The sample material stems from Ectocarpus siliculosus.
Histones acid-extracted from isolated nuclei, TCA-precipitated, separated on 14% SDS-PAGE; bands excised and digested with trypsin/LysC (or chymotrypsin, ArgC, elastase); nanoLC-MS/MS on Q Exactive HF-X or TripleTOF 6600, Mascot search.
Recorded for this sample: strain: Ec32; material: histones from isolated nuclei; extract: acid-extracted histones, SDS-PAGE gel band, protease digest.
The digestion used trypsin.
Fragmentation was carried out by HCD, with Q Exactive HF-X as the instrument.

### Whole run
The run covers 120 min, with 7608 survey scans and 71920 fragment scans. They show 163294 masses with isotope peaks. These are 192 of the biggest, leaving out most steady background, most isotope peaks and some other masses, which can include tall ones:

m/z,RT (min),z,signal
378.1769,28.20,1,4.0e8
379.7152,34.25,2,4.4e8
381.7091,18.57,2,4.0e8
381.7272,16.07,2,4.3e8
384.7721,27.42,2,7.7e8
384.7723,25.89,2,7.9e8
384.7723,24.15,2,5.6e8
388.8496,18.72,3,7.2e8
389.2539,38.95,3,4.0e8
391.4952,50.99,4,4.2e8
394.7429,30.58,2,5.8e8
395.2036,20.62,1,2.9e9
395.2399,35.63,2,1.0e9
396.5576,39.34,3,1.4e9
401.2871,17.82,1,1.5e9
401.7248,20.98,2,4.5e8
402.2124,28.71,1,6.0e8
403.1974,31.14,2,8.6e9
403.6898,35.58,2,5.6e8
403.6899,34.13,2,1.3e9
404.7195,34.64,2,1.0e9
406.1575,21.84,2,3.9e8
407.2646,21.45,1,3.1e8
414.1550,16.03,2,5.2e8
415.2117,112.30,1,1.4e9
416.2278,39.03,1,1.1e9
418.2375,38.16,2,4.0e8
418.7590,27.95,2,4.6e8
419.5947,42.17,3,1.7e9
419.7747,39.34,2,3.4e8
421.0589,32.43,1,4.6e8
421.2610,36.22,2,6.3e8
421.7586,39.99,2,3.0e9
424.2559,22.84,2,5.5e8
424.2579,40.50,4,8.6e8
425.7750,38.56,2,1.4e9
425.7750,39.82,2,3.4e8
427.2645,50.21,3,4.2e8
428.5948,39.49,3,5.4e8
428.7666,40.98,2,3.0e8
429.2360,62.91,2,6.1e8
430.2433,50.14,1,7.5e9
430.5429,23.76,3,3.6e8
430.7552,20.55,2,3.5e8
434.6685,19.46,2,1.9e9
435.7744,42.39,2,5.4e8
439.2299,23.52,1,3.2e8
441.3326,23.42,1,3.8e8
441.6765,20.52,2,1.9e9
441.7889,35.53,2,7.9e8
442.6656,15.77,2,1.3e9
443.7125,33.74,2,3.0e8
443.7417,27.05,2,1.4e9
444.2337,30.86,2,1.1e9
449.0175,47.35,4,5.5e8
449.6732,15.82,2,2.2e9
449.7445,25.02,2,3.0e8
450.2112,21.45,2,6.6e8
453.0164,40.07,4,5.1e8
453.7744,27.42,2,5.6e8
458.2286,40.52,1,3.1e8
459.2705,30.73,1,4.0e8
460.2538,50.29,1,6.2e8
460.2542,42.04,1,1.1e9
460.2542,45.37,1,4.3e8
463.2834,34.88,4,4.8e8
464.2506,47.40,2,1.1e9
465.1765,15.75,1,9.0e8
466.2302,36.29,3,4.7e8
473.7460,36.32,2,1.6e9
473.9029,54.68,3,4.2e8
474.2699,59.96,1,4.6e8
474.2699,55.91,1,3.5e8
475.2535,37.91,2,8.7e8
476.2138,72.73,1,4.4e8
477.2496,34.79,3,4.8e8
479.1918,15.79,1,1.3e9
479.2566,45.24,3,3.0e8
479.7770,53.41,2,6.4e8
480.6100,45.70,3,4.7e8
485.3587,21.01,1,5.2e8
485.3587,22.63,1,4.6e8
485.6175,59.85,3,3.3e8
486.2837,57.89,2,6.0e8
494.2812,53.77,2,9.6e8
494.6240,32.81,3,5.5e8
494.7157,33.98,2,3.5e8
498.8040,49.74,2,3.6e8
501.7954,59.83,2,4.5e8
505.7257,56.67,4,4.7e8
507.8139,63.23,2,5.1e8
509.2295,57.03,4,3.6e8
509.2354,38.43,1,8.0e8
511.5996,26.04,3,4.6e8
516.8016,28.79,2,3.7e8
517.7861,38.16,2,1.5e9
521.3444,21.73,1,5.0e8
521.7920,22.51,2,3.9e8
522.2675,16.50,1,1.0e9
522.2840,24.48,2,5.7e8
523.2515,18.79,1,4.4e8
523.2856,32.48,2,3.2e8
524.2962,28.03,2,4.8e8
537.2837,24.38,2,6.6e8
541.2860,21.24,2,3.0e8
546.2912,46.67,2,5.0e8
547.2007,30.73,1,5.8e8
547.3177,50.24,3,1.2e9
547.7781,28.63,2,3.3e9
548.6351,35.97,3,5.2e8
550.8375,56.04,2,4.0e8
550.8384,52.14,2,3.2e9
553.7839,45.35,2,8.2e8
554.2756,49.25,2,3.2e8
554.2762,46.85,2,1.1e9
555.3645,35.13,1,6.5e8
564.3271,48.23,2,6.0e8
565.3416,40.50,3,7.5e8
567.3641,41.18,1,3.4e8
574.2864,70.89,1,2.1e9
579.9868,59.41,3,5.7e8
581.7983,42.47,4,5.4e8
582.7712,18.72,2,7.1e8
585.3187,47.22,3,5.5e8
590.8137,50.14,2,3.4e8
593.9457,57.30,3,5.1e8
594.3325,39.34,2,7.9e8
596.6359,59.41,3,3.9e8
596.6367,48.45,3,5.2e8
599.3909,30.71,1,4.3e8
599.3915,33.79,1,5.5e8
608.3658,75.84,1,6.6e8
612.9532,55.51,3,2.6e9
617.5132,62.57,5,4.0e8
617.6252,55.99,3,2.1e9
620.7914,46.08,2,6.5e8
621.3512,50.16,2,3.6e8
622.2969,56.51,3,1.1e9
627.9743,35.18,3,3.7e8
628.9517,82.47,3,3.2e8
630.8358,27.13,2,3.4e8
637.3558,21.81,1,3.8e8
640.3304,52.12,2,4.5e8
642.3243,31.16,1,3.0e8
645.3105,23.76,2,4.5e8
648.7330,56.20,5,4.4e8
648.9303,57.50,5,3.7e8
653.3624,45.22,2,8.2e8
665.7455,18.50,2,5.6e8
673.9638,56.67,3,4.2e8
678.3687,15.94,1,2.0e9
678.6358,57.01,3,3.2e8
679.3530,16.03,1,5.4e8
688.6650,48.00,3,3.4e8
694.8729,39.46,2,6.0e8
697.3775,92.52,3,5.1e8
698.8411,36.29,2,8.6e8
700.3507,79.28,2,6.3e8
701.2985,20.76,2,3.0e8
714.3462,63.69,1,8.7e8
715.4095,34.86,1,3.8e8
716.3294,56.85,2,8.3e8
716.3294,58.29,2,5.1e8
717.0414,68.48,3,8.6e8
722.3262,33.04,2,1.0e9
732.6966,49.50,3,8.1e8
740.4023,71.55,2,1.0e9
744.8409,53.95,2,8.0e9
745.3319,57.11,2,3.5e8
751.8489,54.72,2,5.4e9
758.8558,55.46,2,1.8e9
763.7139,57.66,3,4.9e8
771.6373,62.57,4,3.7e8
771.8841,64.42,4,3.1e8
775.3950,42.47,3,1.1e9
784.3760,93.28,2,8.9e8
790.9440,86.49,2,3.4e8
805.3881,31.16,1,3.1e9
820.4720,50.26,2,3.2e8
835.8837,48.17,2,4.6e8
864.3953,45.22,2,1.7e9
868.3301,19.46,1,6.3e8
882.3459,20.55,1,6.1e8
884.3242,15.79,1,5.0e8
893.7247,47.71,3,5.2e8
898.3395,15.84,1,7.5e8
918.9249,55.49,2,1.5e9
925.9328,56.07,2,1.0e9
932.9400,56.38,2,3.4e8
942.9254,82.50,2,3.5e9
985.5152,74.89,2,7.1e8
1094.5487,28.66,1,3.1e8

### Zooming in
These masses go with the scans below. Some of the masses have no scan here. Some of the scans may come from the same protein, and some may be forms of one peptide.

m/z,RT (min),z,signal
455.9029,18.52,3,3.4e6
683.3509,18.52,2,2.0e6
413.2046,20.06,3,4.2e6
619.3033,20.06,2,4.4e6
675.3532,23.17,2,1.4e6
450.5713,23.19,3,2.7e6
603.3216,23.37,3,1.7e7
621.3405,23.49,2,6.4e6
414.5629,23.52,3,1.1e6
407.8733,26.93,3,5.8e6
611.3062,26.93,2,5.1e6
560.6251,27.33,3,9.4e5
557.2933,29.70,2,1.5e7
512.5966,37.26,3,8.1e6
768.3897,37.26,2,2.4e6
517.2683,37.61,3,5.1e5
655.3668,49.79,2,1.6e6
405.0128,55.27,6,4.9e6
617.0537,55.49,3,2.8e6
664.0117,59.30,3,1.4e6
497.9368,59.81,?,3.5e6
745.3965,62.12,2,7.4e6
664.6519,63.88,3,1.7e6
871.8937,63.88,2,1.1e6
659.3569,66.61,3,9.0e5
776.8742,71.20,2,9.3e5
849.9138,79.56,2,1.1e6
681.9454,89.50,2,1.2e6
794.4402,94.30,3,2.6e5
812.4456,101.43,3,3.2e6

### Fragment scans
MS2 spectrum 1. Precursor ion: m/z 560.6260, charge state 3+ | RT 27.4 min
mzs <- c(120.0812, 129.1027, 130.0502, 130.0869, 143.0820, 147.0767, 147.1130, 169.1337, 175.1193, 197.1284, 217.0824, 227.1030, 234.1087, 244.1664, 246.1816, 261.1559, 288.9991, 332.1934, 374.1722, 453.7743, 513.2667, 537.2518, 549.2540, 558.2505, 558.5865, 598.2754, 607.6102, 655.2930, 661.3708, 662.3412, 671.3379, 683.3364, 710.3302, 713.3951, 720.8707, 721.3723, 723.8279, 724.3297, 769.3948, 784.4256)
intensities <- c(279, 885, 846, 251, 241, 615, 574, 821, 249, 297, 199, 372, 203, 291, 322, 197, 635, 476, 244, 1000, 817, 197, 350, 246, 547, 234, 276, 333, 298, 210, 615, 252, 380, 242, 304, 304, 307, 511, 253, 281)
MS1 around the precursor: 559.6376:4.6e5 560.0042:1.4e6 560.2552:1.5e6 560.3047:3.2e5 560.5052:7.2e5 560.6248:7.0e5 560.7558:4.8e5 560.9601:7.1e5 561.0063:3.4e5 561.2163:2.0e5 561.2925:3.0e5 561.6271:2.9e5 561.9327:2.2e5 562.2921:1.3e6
Match: AAPVEEEAVAKSDHVK
Conf.: 90%
Other candidates: nothing close
Peak assignments:
y1 +K 147.1130
y2 +V 246.1816
y6 713.3951
y7 +A 784.4256
y12²⁺ 671.3379
y13²⁺ +V 720.8707
y14²⁺ +P 769.3948
y14³⁺ 513.2667
b2 +AA 143.0820
y1-H2O 129.1027
y1-NH3 130.0869
internal PVEEEA 655.2930
y13²⁺ isotope 721.3723

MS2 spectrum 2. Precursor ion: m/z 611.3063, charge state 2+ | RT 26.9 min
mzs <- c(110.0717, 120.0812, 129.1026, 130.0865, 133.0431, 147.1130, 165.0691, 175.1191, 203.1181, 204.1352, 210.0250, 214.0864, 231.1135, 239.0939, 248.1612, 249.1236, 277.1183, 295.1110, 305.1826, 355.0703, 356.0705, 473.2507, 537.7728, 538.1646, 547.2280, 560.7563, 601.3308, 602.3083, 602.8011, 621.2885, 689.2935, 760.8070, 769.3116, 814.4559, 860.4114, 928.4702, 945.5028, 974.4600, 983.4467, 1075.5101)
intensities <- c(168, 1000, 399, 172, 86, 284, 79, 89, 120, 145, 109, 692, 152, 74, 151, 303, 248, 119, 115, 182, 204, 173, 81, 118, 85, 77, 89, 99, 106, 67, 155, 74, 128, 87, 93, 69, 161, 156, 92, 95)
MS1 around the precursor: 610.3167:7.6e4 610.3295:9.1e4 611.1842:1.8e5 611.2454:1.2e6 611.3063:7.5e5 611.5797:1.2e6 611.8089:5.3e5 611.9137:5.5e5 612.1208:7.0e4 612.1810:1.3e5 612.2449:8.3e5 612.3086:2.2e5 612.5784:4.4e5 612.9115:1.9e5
Match: FEMGRPAANTK
Conf.: 99%
Other candidates: nothing close
Peak assignments:
y1 +K 147.1130
y2 +T 248.1612
y6 601.3308
y8 +GR 814.4559
y9 +M 945.5028
y9²⁺ 473.2507
y10²⁺ +E 537.7728
b2 +FE 277.1183
b5 +MGR 621.2885
b8 +PAA 860.4114
b9 +N 974.4600
b10 +T 1075.5101
y1-H2O 129.1026
y1-NH3 130.0865
y9-NH3 928.4702
a2 249.1236
prec-H2O²⁺ 602.3083
prec-NH3²⁺ 602.8011
F immonium 120.0812

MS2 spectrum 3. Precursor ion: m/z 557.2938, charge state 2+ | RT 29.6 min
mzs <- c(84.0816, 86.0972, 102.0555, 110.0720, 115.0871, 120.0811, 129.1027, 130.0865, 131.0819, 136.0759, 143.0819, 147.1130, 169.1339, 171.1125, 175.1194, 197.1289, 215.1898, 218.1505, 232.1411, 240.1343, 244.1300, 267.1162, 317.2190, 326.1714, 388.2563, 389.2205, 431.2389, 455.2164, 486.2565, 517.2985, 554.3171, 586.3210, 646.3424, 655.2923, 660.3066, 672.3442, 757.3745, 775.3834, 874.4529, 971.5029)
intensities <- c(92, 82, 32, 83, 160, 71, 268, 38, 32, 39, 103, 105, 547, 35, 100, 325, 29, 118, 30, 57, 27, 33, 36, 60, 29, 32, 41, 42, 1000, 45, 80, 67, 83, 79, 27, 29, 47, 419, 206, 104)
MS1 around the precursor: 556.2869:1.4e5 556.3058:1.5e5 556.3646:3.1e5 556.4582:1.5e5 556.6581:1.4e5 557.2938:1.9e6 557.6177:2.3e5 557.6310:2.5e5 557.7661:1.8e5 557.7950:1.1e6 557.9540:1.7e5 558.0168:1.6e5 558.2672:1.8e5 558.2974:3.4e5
Relative to scan 1, this peptide measures about 566.28 Da lighter. Shared peaks include scan 1's b2 and y1. Moved by the same mass, divided by the ion's charge: that scan's y14²⁺ to 486.2565 (y9²⁺ here).
Match: AAPVEEEAVAK
Conf.: 99%
Other candidates: nothing close
Peak assignments:
y1 +K 147.1130
y2 +A 218.1505
y3 +V 317.2190
y4 +A 388.2563
y5 +E 517.2985
y6 +E 646.3424
y7 +E 775.3834
y8 +V 874.4529
y9 +P 971.5029
y9²⁺ 486.2565
b2 +AA 143.0819
b3 +P 240.1343
y1-H2O 129.1027
y1-NH3 130.0865
y7-H2O 757.3745
a2 115.0871
internal PV-CO 169.1339
internal AV 171.1125
internal PV 197.1289
internal PVE 326.1714
internal PVEE 455.2164
internal PVEEEA 655.2923
K-NH3 immonium 84.0816
E immonium 102.0555

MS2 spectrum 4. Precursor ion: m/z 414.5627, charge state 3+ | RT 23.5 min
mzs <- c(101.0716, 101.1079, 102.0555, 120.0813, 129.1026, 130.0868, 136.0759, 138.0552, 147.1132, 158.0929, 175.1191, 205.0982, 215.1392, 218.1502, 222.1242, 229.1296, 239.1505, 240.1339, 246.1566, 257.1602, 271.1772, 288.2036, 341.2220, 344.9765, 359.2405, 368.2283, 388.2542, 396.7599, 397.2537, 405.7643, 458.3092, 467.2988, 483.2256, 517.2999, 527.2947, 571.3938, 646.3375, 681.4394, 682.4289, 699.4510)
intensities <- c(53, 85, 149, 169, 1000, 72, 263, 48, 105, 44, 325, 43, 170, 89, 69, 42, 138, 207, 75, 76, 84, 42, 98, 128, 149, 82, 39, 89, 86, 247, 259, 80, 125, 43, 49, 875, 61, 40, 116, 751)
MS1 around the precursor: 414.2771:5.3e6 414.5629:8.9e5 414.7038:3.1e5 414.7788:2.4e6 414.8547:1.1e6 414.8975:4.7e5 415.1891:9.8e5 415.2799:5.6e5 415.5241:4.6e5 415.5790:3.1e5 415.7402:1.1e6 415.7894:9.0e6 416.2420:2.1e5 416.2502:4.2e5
Relative to scan 3, this peptide measures about 128.09 Da heavier. Recurring here: that scan's y1, y2, y4, y5 and y6. Moved by the same mass: scan 3's b2 to 271.1772 (b3 here), b3 to 368.2283 (b4 here).
Match: KAAPVEEEAVAK
Conf.: 90%
Other candidates: nothing close
Peak assignments:
y1 +K 147.1132
y2 +A 218.1502
y4 +AV 388.2542
y5 +E 517.2999
y6 +E 646.3375
b3 +KAA 271.1772
b4 +P 368.2283
b5 +V 467.2988
y1-H2O 129.1026
y1-NH3 130.0868
a1 101.1079
E immonium 102.0555

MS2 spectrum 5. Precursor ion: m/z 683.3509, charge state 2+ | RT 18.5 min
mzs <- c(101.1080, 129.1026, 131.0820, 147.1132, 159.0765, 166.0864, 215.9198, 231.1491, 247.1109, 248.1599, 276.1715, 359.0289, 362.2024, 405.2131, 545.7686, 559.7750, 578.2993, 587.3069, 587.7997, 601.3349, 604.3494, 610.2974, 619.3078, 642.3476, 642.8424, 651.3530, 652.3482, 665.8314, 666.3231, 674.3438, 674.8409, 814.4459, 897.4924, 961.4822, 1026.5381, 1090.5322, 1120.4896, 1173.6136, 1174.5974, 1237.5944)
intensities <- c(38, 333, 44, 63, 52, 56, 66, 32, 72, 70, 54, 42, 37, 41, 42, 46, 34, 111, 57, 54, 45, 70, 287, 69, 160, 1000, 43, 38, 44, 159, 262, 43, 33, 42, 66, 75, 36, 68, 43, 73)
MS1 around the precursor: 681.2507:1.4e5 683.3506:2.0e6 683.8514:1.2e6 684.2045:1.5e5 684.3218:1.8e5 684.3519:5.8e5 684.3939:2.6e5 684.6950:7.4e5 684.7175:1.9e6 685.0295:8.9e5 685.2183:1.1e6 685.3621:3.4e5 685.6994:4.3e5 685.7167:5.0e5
Compared with scan 2, the neutral mass is about 144.09 Da heavier. Recurring here: scan 2's y1, y2, y6 and y8.
Match: KFEM[Oxidation]GRPAANTK
Conf.: 99%
Other candidates: nothing close
Peak assignments:
y1 +K 147.1132
y2 +T 248.1599
y3 +N 362.2024
y6 +PAA 601.3349
y8 +GR 814.4459
y9 +M[Oxidation] 961.4822
y10 +E 1090.5322
y10²⁺ 545.7686
y11 +F 1237.5944
y11²⁺ 619.3078
b2 +KF 276.1715
b3 +E 405.2131
b10²⁺ 559.7750
b11²⁺ +T 610.2974
y1-H2O 129.1026
y9-CH4SO 897.4924
y10-CH4SO 1026.5381
y11-CH4SO²⁺ 587.3069
a1 101.1080
prec-CH4SO²⁺ 651.3530
prec-H2O²⁺ 674.3438
prec-NH3²⁺ 674.8409

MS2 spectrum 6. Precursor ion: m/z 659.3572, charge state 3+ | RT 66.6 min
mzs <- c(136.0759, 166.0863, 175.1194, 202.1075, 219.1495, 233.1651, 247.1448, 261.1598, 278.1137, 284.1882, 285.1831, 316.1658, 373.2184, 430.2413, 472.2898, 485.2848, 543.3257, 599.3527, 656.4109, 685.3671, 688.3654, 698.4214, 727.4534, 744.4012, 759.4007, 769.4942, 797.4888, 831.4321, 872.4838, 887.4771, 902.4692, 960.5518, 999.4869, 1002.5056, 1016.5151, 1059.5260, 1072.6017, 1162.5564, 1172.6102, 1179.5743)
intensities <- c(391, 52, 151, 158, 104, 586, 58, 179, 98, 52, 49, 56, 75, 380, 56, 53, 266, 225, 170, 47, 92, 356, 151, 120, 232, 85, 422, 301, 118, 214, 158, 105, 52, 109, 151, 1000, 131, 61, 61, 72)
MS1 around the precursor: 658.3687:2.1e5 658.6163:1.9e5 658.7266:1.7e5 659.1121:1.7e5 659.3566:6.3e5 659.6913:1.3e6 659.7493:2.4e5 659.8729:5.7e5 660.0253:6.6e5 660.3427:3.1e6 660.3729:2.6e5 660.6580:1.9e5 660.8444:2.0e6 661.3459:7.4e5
Match: TRILDVVYNASNNELVR
Conf.: 99%
Other candidates: nothing close
Peak assignments:
y1 +R 175.1194
y6 744.4012
y7 +S 831.4321
y8 +A 902.4692
y9 +N 1016.5151
y10 +Y 1179.5743
b5 599.3527
b6 +V 698.4214
b7 +V 797.4888
b8 +Y 960.5518
y9-NH3 999.4869
y10-NH3 1162.5564
a7 769.4942
Y immonium 136.0759
Likely co-fragmented peptide: FLGDC[Carbamidomethyl]ALLGPTR, charge 2, m/z 660.34; its peaks: b2 261.1598, y3 373.2184, y4 430.2413, y5 543.3257, y6 656.4109, y8 887.4771, y9 1002.5056, y10 1059.5260, y11 1172.6102

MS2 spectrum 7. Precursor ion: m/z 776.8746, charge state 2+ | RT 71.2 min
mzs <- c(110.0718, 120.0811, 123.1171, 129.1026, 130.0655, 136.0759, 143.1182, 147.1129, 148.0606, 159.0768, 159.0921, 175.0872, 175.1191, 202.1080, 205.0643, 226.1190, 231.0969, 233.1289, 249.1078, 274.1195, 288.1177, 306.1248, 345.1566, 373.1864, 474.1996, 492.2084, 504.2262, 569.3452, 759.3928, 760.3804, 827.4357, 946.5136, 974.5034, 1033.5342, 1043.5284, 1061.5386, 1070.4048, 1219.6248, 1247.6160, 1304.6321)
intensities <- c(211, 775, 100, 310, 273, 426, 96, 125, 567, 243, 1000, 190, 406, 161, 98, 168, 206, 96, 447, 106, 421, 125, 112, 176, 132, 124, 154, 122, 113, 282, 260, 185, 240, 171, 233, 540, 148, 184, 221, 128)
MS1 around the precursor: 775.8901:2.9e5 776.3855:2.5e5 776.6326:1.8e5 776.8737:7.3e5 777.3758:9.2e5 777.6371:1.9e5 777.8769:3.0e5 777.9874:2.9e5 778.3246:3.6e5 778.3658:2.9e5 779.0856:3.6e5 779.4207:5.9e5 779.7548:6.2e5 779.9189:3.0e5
Match: ALRLDSGNFSWGTE
Conf.: 99%
Other candidates: nothing close
Peak assignments:
y1 +E 148.0606
y2 +T 249.1078
y4 +WG 492.2084
b5 569.3452
b8 +SGN 827.4357
b9 +F 974.5034
b10 +S 1061.5386
b11 +W 1247.6160
b12 +G 1304.6321
y2-H2O 231.0969
y3-H2O 288.1177
y4-H2O 474.1996
b10-H2O 1043.5284
a9 946.5136
a10 1033.5342
a11 1219.6248
internal GT 159.0768
internal SW 274.1195
internal WGT 345.1566
F immonium 120.0811
W immonium 159.0921

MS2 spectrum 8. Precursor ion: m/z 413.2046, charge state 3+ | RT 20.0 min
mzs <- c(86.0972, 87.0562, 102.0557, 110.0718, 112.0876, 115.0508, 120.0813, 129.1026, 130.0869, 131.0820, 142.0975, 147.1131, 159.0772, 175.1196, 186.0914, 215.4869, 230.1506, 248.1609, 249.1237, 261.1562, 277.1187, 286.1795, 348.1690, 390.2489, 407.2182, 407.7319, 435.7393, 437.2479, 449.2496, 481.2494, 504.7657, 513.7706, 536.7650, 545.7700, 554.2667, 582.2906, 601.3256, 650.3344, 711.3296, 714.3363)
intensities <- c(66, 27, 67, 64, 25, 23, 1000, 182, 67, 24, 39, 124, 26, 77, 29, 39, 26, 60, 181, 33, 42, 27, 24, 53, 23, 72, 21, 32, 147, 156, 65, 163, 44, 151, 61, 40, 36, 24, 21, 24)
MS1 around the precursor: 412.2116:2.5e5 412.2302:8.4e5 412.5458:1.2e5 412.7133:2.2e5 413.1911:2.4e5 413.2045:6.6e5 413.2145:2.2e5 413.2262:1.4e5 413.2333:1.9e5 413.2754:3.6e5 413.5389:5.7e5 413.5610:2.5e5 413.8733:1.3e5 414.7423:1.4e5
Compared with scan 2, this peptide measures about 15.99 Da heavier. The peaks in common include scan 2's b2, y1, y2 and y6. Shifted by that mass, divided by the ion's charge: that scan's y9²⁺ to 481.2494, y10²⁺ to 545.7700.
Match: FEM[Oxidation]GRPAANTK
Conf.: 99%
Other candidates: nothing close
Peak assignments:
y1 +K 147.1131
y2 +T 248.1609
y6 601.3256
y8²⁺ +GR 407.7319
y9²⁺ +M[Oxidation] 481.2494
y10²⁺ +E 545.7700
b2 +FE 277.1187
y1-H2O 129.1026
y1-NH3 130.0869
y2-H2O 230.1506
y9-CH4SO²⁺ 449.2496
y10-CH4SO²⁺ 513.7706
y10-H2O²⁺ 536.7650
a2 249.1237
N immonium 87.0562
E immonium 102.0557
R-NH3 immonium 112.0876
F immonium 120.0813

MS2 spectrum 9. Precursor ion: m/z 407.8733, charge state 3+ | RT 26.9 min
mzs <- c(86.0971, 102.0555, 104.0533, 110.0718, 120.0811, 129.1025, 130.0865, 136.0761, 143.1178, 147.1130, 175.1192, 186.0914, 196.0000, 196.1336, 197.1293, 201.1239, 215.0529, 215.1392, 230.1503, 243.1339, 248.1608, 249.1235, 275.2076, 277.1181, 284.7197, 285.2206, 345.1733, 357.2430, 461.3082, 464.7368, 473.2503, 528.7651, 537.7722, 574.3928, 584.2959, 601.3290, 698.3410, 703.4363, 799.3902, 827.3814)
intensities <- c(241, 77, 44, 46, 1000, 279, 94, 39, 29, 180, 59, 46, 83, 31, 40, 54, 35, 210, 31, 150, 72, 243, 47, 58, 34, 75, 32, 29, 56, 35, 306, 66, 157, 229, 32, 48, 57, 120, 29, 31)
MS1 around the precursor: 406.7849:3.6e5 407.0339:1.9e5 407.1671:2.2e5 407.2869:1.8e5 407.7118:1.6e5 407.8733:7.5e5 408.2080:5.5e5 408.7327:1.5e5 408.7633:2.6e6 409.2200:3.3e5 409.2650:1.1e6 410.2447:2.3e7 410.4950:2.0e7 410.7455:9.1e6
Same neutral mass as scan 2, at another charge and at about the same time. Recurring here: scan 2's b2, y1, y2, y6, y9²⁺ and y10²⁺.
Match: FEMGRPAANTK
Conf.: 99%
Other candidates: nothing close
Peak assignments:
y1 +K 147.1130
y2 +T 248.1608
y6 601.3290
y9²⁺ +MGR 473.2503
y10²⁺ +E 537.7722
b2 +FE 277.1181
y1-H2O 129.1025
y1-NH3 130.0865
y2-H2O 230.1503
y3-NH3 345.1733
y9-NH3²⁺ 464.7368
y10-H2O²⁺ 528.7651
a2 249.1235
E immonium 102.0555
M immonium 104.0533
F immonium 120.0811

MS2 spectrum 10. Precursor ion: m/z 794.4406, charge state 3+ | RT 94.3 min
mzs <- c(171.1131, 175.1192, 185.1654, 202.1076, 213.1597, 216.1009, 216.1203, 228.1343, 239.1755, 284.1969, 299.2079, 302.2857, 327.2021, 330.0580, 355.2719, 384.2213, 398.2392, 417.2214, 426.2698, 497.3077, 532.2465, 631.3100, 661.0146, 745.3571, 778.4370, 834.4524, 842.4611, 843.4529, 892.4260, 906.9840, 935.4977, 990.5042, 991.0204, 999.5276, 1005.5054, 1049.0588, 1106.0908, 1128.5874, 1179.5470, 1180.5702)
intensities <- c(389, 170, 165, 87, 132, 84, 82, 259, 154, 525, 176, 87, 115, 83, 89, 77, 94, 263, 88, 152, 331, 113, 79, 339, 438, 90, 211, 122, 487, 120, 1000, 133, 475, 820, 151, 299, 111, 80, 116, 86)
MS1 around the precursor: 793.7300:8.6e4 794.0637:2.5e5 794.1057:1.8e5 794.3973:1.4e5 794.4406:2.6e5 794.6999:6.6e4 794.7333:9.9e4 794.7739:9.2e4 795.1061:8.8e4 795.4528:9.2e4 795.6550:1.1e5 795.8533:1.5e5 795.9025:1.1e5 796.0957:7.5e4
Match: VALVQGEQPTLVAEAVAEMLRR at M+1
Conf.: 90%
Other candidates: nothing close
Peak assignments:
y1 +R 175.1192
y14²⁺ 778.4370
y15²⁺ +Q 842.4611
y16²⁺ +E 906.9840
y17²⁺ +G 935.4977
y18²⁺ +Q 999.5276
y19²⁺ +V 1049.0588
b2 +VA 171.1131
b3 +L 284.1969
y10-NH3 1128.5874
y18-NH3²⁺ 991.0204
internal LV-CO 185.1654
internal LV 213.1597
internal VQ 228.1343
internal LVQG 398.2392

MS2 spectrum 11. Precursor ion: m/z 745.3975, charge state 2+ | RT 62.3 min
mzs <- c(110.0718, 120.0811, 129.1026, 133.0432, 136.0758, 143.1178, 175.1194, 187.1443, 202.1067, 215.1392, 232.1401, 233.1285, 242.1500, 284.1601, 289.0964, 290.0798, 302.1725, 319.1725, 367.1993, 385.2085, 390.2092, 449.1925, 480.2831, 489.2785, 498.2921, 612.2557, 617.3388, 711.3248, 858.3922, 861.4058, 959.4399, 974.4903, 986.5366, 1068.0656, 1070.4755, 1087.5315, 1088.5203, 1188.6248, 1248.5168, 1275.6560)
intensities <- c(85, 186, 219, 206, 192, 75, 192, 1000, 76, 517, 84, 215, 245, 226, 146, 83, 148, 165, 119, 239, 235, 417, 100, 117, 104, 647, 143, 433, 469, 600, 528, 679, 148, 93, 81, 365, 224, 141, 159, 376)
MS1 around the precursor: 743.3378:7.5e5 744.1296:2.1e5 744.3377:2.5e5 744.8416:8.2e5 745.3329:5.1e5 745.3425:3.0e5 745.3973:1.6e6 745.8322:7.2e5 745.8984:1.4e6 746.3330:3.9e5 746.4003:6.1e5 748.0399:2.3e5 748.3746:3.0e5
Match: TLSTLLDEQVASGR
Conf.: 99%
Other candidates: nothing close
Peak assignments:
y1 +R 175.1194
y2 +G 232.1401
y3 +S 319.1725
y4 +A 390.2092
y5 +V 489.2785
y6 +Q 617.3388
y8 +DE 861.4058
y9 +L 974.4903
y11 +TL 1188.6248
y12 +S 1275.6560
b2 +TL 215.1392
b3 +S 302.1725
b3-H2O 284.1601
b4-H2O 385.2085
b5-H2O 498.2921
a2 187.1443

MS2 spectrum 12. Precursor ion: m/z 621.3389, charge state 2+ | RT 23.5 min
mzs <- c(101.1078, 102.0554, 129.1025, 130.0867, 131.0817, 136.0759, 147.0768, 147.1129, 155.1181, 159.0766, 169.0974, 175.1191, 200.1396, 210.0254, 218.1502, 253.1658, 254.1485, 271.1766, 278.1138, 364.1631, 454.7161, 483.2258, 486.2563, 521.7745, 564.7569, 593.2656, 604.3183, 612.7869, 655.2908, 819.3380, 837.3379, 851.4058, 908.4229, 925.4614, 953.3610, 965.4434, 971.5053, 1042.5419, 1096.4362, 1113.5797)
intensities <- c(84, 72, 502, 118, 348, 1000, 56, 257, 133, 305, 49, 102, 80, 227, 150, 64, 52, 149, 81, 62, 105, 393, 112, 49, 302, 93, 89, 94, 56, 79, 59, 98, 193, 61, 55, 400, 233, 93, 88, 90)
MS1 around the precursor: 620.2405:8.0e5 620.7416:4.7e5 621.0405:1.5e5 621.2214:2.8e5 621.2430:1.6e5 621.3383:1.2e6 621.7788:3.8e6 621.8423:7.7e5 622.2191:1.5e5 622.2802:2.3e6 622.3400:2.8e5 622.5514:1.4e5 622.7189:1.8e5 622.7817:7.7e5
The same neutral mass as scan 4, at another charge and at about the same time. The peaks in common include scan 4's b3, y1 and y2.
Match: KAAPVEEEAVAK
Conf.: 99%
Other candidates: nothing close
Peak assignments:
y1 +K 147.1129
y2 +A 218.1502
y9 971.5053
y9²⁺ 486.2563
y10 +A 1042.5419
y10²⁺ 521.7745
y11 +A 1113.5797
b2 +KA 200.1396
b3 +A 271.1766
b9 925.4614
y1-H2O 129.1025
y1-NH3 130.0867
b3-H2O 253.1658
b3-NH3 254.1485
a1 101.1078
internal PVEEEA 655.2908
E immonium 102.0554
Likely co-fragmented peptide: GGYGGGGDRFGDK, charge 2, m/z 621.78; its peaks: b3 278.1138, y8 851.4058, y9 908.4229, y10 965.4434

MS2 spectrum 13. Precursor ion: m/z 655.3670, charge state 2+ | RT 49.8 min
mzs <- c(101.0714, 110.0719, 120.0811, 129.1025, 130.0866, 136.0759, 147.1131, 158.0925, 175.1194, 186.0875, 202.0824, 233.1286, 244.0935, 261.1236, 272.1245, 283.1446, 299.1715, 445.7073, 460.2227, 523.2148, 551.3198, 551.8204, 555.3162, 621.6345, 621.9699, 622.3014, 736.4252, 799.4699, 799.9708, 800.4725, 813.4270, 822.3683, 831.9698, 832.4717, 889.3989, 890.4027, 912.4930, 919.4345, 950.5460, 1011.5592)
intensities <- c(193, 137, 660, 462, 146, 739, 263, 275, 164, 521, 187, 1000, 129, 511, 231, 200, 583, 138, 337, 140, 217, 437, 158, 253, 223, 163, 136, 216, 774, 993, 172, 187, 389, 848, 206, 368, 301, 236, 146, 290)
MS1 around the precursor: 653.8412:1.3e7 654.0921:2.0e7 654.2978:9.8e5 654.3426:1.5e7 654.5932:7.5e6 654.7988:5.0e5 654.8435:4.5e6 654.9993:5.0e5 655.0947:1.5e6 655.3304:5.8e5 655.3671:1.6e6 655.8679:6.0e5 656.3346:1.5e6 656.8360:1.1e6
Match: NAIVVVDAHPFK
Conf.: 90%
Other candidates: nothing close
Peak assignments:
y1 +K 147.1131
y7 813.4270
y8 +V 912.4930
y9 +V 1011.5592
b2 +NA 186.0875
b3 +I 299.1715
y1-H2O 129.1025
y1-NH3 130.0866
a2 158.0925
H immonium 110.0719
F immonium 120.0811

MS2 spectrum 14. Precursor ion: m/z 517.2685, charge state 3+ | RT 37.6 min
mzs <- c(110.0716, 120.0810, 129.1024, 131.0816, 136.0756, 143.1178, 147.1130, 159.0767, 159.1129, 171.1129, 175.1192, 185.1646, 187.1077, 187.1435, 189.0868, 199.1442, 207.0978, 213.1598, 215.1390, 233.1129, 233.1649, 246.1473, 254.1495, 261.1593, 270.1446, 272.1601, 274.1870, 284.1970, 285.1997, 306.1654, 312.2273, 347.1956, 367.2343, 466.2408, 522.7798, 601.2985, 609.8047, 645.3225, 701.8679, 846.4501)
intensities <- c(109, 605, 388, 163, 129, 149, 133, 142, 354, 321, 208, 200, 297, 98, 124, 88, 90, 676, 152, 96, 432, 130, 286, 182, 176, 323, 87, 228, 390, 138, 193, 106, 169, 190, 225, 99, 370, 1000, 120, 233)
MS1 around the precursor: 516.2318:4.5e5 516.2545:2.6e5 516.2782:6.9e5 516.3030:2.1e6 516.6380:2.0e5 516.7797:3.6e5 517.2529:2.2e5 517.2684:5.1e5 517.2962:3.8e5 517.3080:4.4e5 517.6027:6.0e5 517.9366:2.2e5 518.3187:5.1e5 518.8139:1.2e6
Match: FLAC[Propionamide]ISSRPGQSGR
Conf.: 90%
Other candidates: nothing close
Peak assignments:
y1 +R 175.1192
y6 601.2985
y9²⁺ +SSR 466.2408
y10²⁺ +I 522.7798
y11²⁺ +C[Propionamide] 609.8047
y12²⁺ +A 645.3225
y13²⁺ +L 701.8679
b2 +FL 261.1593
a2 233.1649
F immonium 120.0810

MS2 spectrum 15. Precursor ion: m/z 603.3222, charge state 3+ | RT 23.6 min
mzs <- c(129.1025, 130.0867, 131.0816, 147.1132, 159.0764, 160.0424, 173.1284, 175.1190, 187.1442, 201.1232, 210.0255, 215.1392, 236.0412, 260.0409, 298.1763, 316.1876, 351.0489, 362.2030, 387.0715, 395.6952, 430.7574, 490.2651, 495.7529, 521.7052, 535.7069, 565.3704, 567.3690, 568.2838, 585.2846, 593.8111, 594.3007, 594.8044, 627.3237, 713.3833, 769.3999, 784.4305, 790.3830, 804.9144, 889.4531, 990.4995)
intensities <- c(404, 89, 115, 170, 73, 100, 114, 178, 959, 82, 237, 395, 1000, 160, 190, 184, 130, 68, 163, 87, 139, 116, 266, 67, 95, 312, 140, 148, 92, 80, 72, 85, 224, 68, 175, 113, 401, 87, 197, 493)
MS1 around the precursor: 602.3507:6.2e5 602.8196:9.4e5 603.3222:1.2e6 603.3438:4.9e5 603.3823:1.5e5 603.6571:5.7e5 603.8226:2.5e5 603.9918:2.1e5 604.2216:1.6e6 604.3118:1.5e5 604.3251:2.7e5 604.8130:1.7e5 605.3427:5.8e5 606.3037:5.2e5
Compared with scan 1, the neutral mass is about 128.09 Da heavier. The peaks in common include scan 1's y1, y6, y7 and y14²⁺.
Match: KAAPVEEEAVAKSDHVK
Conf.: 90%
Other candidates: nothing close
Peak assignments:
y1 +K 147.1132
y6 713.3833
y7 +A 784.4305
y14²⁺ 769.3999
y15²⁺ +A 804.9144
y1-H2O 129.1025
y1-NH3 130.0867
y5-NH3 568.2838
Likely co-fragmented peptide: TLTVYHQSQK, charge 2, m/z 602.82; its peaks: b2 215.1392, b3 316.1876, y3 362.2030, y4 490.2651, y5 627.3237, y6 790.3830, y7 889.4531, y8 990.4995

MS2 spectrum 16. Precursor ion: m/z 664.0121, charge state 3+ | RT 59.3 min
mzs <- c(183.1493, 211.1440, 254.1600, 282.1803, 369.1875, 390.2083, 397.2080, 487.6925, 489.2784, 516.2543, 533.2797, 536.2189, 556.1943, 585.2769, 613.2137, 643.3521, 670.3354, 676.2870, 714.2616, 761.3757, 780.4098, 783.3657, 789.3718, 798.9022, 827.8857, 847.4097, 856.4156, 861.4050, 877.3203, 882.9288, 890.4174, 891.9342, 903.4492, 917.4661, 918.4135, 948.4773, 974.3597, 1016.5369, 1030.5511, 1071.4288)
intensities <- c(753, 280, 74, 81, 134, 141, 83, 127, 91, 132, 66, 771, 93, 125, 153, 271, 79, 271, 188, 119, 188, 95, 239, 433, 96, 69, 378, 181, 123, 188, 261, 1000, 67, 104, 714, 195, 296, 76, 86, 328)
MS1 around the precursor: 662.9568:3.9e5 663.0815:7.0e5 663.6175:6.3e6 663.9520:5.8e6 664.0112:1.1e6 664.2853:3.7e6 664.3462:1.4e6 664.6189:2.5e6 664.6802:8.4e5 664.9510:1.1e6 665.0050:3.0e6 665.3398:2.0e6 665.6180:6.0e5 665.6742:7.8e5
Against scan 11, this peptide measures about 500.23 Da heavier. The peaks in common include scan 11's y4, y5 and y8.
Match: QTDRTLSTLLDEQVASGR
Conf.: 90%
Other candidates: nothing close
Peak assignments:
y4 390.2083
y5 +V 489.2784
y8 +DEQ 861.4050
b8 903.4492
b9 +L 1016.5369

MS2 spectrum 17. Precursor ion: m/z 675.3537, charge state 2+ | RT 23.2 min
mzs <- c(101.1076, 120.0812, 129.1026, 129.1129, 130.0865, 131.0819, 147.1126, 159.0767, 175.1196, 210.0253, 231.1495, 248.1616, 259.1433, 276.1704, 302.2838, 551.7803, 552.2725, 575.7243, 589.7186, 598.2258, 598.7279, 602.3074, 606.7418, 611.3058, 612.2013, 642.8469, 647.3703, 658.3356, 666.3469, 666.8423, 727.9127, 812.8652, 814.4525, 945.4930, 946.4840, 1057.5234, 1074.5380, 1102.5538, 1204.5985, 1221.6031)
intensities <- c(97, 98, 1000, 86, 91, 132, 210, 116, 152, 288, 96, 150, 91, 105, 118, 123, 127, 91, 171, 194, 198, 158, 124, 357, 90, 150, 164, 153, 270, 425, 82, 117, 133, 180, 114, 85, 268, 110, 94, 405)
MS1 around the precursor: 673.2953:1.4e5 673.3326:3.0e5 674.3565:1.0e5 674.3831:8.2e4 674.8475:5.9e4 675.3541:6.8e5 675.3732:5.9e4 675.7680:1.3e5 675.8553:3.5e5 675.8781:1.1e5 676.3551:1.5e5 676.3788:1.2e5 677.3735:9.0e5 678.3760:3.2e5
Compared with scan 5, the neutral mass is about 15.99 Da lighter. Shared peaks include that scan's b2, y1, y2 and y8. Shifted by that mass, divided by the ion's charge: that scan's b10²⁺ to 551.7803, y9 to 945.4930, y10 to 1074.5380, y11 to 1221.6031, y11²⁺ to 611.3058.
Match: KFEMGRPAANTK
Conf.: 99%
Other candidates: nothing close
Peak assignments:
y1 +K 147.1126
y2 +T 248.1616
y8 814.4525
y9 +M 945.4930
y10 +E 1074.5380
y11 +F 1221.6031
y11²⁺ 611.3058
b2 +KF 276.1704
b10 1102.5538
b10²⁺ 551.7803
y1-H2O 129.1026
y1-NH3 130.0865
b2-NH3 259.1433
a1 101.1076
prec-H2O²⁺ 666.3469
prec-NH3²⁺ 666.8423
F immonium 120.0812
R immonium 129.1129

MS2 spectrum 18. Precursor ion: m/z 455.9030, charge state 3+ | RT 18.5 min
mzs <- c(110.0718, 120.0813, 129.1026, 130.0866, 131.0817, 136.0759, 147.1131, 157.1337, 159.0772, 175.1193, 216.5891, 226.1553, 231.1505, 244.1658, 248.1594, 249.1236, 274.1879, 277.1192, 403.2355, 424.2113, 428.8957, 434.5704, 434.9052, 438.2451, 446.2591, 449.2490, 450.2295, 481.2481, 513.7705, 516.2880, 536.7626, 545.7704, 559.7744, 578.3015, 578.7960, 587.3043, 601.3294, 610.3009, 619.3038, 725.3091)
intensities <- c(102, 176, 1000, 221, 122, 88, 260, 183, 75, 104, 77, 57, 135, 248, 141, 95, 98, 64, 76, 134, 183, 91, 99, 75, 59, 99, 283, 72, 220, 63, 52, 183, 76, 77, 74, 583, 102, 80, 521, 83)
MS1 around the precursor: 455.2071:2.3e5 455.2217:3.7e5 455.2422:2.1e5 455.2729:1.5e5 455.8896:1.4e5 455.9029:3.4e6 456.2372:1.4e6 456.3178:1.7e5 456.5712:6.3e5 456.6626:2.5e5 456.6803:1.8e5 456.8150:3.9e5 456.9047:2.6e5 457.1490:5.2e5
The same neutral mass as scan 5, in a different charge state and at about the same time. The peaks in common include that scan's b10²⁺, b11²⁺, y1, y2, y6, y10²⁺ and y11²⁺.
Match: KFEM[Oxidation]GRPAANTK
Conf.: 99%
Other candidates: nothing close
Peak assignments:
y1 +K 147.1131
y2 +T 248.1594
y6 601.3294
y9²⁺ +M[Oxidation]GR 481.2481
y10²⁺ +E 545.7704
y11²⁺ +F 619.3038
b10²⁺ 559.7744
b11²⁺ +T 610.3009
y1-H2O 129.1026
y1-NH3 130.0866
y9-CH4SO²⁺ 449.2490
y10-CH4SO²⁺ 513.7705
y10-H2O²⁺ 536.7626
y11-CH4SO²⁺ 587.3043
prec-CH4SO³⁺ 434.5704
prec-NH3³⁺ 450.2295
F immonium 120.0813
prec-CH4SO³⁺ isotope 434.9052

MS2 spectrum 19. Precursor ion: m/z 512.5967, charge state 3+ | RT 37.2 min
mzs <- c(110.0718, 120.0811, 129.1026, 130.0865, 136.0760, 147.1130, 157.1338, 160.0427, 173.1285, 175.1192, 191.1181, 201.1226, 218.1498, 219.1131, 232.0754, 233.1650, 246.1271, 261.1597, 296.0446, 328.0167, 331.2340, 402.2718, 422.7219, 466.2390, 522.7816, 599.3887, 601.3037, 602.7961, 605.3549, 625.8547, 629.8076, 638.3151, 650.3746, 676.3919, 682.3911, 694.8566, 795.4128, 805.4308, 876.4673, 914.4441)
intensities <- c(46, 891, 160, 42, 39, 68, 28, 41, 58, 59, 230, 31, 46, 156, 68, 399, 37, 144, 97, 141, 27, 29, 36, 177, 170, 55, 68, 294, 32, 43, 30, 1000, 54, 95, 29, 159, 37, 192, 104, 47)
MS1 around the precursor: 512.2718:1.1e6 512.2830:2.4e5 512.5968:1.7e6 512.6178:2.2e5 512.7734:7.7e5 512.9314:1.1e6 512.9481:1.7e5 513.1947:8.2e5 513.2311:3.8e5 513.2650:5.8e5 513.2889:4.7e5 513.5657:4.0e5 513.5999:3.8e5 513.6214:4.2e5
Relative to scan 14, this peptide measures about 14.02 Da lighter. Recurring here: that scan's b2, y1, y6, y9²⁺ and y10²⁺. Moved by the same mass, divided by the ion's charge: that scan's y11²⁺ to 602.7961, y12²⁺ to 638.3151, y13²⁺ to 694.8566.
Match: FLAC[Carbamidomethyl]ISSRPGQSGR
Conf.: 99%
Other candidates: nothing close
Peak assignments:
y1 +R 175.1192
y6 601.3037
y8²⁺ +SR 422.7219
y9²⁺ +S 466.2390
y10²⁺ +I 522.7816
y11²⁺ +C[Carbamidomethyl] 602.7961
y12²⁺ +A 638.3151
y13²⁺ +L 694.8566
b2 +FL 261.1597
y9-NH3 914.4441
y12-NH3²⁺ 629.8076
a2 233.1650
internal IS-CO 173.1285
internal IS 201.1226
internal AC[Carbamidomethyl] 232.0754
F immonium 120.0811

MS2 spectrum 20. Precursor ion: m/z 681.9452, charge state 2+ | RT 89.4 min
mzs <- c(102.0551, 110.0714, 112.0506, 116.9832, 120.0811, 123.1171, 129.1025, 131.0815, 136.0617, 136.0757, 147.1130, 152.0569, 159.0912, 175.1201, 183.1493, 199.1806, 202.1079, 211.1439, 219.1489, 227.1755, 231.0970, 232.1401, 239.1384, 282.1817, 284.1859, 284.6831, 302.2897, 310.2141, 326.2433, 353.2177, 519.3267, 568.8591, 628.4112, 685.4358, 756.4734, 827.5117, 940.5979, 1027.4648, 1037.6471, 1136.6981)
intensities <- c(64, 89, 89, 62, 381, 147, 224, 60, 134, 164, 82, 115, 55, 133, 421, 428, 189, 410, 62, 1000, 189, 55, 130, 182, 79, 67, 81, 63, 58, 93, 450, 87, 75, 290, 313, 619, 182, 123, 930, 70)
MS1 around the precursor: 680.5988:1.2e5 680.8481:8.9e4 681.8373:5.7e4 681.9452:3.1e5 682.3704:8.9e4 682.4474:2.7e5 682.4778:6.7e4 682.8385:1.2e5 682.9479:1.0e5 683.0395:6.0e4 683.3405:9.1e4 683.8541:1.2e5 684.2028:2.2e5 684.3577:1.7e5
Match: LLVPLAAGGLIIGR
Conf.: 99%
Other candidates: nothing close
Peak assignments:
y1 +R 175.1201
y2 +G 232.1401
y6 628.4112
y7 +G 685.4358
y8 +A 756.4734
y9 +A 827.5117
y10 +L 940.5979
y11 +P 1037.6471
y11²⁺ 519.3267
y12²⁺ +V 568.8591
b2 +LL 227.1755
b3 +V 326.2433
a2 199.1806
internal PL-CO 183.1493
internal PL 211.1439
internal PLA 282.1817
internal LVP 310.2141
internal PLAA 353.2177

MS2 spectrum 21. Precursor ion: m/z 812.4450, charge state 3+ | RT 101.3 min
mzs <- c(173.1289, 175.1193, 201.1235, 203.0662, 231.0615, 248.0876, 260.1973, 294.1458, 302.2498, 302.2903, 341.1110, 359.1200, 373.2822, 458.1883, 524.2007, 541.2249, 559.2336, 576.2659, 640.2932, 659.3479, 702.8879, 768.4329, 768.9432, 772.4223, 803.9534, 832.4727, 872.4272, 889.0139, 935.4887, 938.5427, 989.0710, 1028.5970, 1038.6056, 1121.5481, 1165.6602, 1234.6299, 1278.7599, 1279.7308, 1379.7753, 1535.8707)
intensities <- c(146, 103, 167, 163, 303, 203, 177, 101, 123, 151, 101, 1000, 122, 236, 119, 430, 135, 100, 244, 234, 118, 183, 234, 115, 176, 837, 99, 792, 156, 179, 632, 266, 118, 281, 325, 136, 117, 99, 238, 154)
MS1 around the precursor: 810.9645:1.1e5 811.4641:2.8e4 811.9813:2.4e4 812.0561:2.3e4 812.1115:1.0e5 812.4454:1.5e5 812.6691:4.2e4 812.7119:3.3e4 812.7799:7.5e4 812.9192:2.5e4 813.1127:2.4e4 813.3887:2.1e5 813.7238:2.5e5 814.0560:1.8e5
Match: no reliable match

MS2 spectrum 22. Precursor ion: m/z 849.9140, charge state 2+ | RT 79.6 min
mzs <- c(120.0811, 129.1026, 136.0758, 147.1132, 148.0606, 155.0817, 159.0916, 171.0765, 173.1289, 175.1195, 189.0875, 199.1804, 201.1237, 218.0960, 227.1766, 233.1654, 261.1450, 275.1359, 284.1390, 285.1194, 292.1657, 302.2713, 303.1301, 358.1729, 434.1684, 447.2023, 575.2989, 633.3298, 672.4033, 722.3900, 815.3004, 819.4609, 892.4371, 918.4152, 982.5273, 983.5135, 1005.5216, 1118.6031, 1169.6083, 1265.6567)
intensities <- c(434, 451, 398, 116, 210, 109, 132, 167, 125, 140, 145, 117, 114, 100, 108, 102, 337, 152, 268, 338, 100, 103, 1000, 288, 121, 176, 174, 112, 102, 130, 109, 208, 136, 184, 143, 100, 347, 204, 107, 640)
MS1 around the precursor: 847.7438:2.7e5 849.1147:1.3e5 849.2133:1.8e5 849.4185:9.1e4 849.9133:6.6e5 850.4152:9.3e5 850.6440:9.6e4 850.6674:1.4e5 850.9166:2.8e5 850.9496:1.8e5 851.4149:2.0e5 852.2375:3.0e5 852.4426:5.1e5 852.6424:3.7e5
Match: no reliable match

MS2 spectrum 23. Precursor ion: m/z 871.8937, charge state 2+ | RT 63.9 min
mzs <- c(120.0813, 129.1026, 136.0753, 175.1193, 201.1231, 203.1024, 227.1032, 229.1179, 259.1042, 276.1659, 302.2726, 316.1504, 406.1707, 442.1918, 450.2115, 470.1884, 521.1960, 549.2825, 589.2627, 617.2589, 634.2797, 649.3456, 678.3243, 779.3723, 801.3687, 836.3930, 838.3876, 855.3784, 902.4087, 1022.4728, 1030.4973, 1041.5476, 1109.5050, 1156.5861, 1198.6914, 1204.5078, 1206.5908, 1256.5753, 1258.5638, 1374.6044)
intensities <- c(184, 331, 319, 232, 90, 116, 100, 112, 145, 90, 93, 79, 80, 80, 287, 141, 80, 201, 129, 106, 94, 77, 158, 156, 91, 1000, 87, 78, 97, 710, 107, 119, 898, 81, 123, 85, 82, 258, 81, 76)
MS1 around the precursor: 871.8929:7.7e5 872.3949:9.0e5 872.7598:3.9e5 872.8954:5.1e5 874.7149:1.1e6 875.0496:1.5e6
Match: LDSGNFSWGTEVC[Carbamidomethyl]TR[Methyl]
Conf.: 99%
Other candidates: nothing close
Peak assignments:
y3 +C[Carbamidomethyl]TR[Methyl] 450.2115
y4 +V 549.2825
y5 +E 678.3243
y6 +T 779.3723
y7 +G 836.3930
y8 +W 1022.4728
y9 +S 1109.5050
y10 +F 1256.5753
b2 +LD 229.1179
b3 +S 316.1504
b6 +GNF 634.2797
b5-NH3 470.1884
b6-NH3 617.2589
a2 201.1231
internal SGN 259.1042
internal SGNF 406.1707
F immonium 120.0813

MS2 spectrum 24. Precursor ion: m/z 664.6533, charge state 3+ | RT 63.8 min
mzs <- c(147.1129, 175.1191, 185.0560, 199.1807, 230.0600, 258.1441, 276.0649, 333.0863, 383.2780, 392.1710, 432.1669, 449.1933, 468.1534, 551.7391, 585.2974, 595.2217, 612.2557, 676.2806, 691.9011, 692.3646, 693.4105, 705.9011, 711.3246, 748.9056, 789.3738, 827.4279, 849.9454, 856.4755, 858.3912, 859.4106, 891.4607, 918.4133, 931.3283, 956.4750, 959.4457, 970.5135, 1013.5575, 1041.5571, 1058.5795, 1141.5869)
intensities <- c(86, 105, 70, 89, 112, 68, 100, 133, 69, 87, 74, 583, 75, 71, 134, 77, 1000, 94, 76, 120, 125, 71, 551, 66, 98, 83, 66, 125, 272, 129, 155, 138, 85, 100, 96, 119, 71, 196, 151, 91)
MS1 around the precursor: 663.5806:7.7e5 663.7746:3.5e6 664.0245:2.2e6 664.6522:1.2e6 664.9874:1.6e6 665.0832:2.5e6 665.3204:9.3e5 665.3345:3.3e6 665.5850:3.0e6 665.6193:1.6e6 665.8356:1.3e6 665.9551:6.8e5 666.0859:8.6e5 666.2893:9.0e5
Match: C[Carbamidomethyl]DGYILEGKELEFYQK
Conf.: 99%
Other candidates: nothing close
Peak assignments:
y1 +K 147.1129
y4 +FYQ 585.2974
y6 +LE 827.4279
y7 +E 956.4750
y9 +GK 1141.5869
y11²⁺ +LE 692.3646
y12²⁺ +I 748.9056
b2 +C[Carbamidomethyl]D 276.0649
b3 +G 333.0863
y2-NH3 258.1441
y14-H2O²⁺ 849.9454

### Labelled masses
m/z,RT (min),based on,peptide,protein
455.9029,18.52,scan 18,KFEM[Oxidation]GRPAANTK,40S ribosomal protein S8 (D7FHG3)
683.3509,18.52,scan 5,KFEM[Oxidation]GRPAANTK,40S ribosomal protein S8 (D7FHG3)
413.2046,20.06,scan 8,FEM[Oxidation]GRPAANTK,40S ribosomal protein S8 (D7FHG3)
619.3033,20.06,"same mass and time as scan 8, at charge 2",FEM[Oxidation]GRPAANTK,40S ribosomal protein S8 (D7FHG3)
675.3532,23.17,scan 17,KFEMGRPAANTK,40S ribosomal protein S8 (D7FHG3)
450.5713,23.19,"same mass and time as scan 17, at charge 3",KFEMGRPAANTK,40S ribosomal protein S8 (D7FHG3)
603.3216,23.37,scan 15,KAAPVEEEAVAKSDHVK,40S ribosomal protein S8 (D7FHG3)
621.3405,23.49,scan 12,KAAPVEEEAVAK,40S ribosomal protein S8 (D7FHG3)
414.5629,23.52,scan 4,KAAPVEEEAVAK,40S ribosomal protein S8 (D7FHG3)
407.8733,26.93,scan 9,FEMGRPAANTK,40S ribosomal protein S8 (D7FHG3)
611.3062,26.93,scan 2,FEMGRPAANTK,40S ribosomal protein S8 (D7FHG3)
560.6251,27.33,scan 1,AAPVEEEAVAKSDHVK,40S ribosomal protein S8 (D7FHG3)
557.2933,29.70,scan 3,AAPVEEEAVAK,40S ribosomal protein S8 (D7FHG3)
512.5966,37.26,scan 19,FLAC[Carbamidomethyl]ISSRPGQSGR,40S ribosomal protein S8 (D7FHG3)
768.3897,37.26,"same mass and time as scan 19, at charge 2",FLAC[Carbamidomethyl]ISSRPGQSGR,40S ribosomal protein S8 (D7FHG3)
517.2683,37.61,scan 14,FLAC[Propionamide]ISSRPGQSGR,40S ribosomal protein S8 (D7FHG3)
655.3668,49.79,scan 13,NAIVVVDAHPFK,40S ribosomal protein S8 (D7FHG3)
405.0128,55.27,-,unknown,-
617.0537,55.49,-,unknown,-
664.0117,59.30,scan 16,QTDRTLSTLLDEQVASGR,40S ribosomal protein S8 (D7FHG3)
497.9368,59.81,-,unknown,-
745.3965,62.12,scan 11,TLSTLLDEQVASGR,40S ribosomal protein S8 (D7FHG3)
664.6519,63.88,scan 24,C[Carbamidomethyl]DGYILEGKELEFYQK,40S ribosomal protein S8 (D7FHG3)
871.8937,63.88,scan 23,LDSGNFSWGTEVC[Carbamidomethyl]TR[Methyl],40S ribosomal protein S8 (D7FHG3)
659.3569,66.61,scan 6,TRILDVVYNASNNELVR,40S ribosomal protein S8 (D7FHG3)
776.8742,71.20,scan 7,ALRLDSGNFSWGTE,40S ribosomal protein S8 (D7FHG3)
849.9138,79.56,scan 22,unknown,-
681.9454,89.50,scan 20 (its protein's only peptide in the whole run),LLVPLAAGGLIIGR,K Homology domain-containing protein (D7FM83) (rests on one peptide)
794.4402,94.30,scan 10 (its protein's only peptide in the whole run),VALVQGEQPTLVAEAVAEMLRR at M+1,K Homology domain-containing protein (D7FM83) (rests on one peptide)
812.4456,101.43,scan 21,unknown,-

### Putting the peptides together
- Scans 1, 2, 3, 4, 5, 6, 7, 8, 9, 11, 12, 13, 14, 15, 16, 17, 18, 19, 23 and 24: 14 peptides of 40S ribosomal protein S8 (Esi_0108_0022, D7FHG3). These scans cover residues 26-37, 57-74, 76-92, 99-110, 128-144 and 151-198 of its 206 residues.
- Scans 10 and 20: 2 peptides of K Homology domain-containing protein (Esi_0164_0056, D7FM83). These scans cover residues 171-192 and 238-251 of its 308 residues.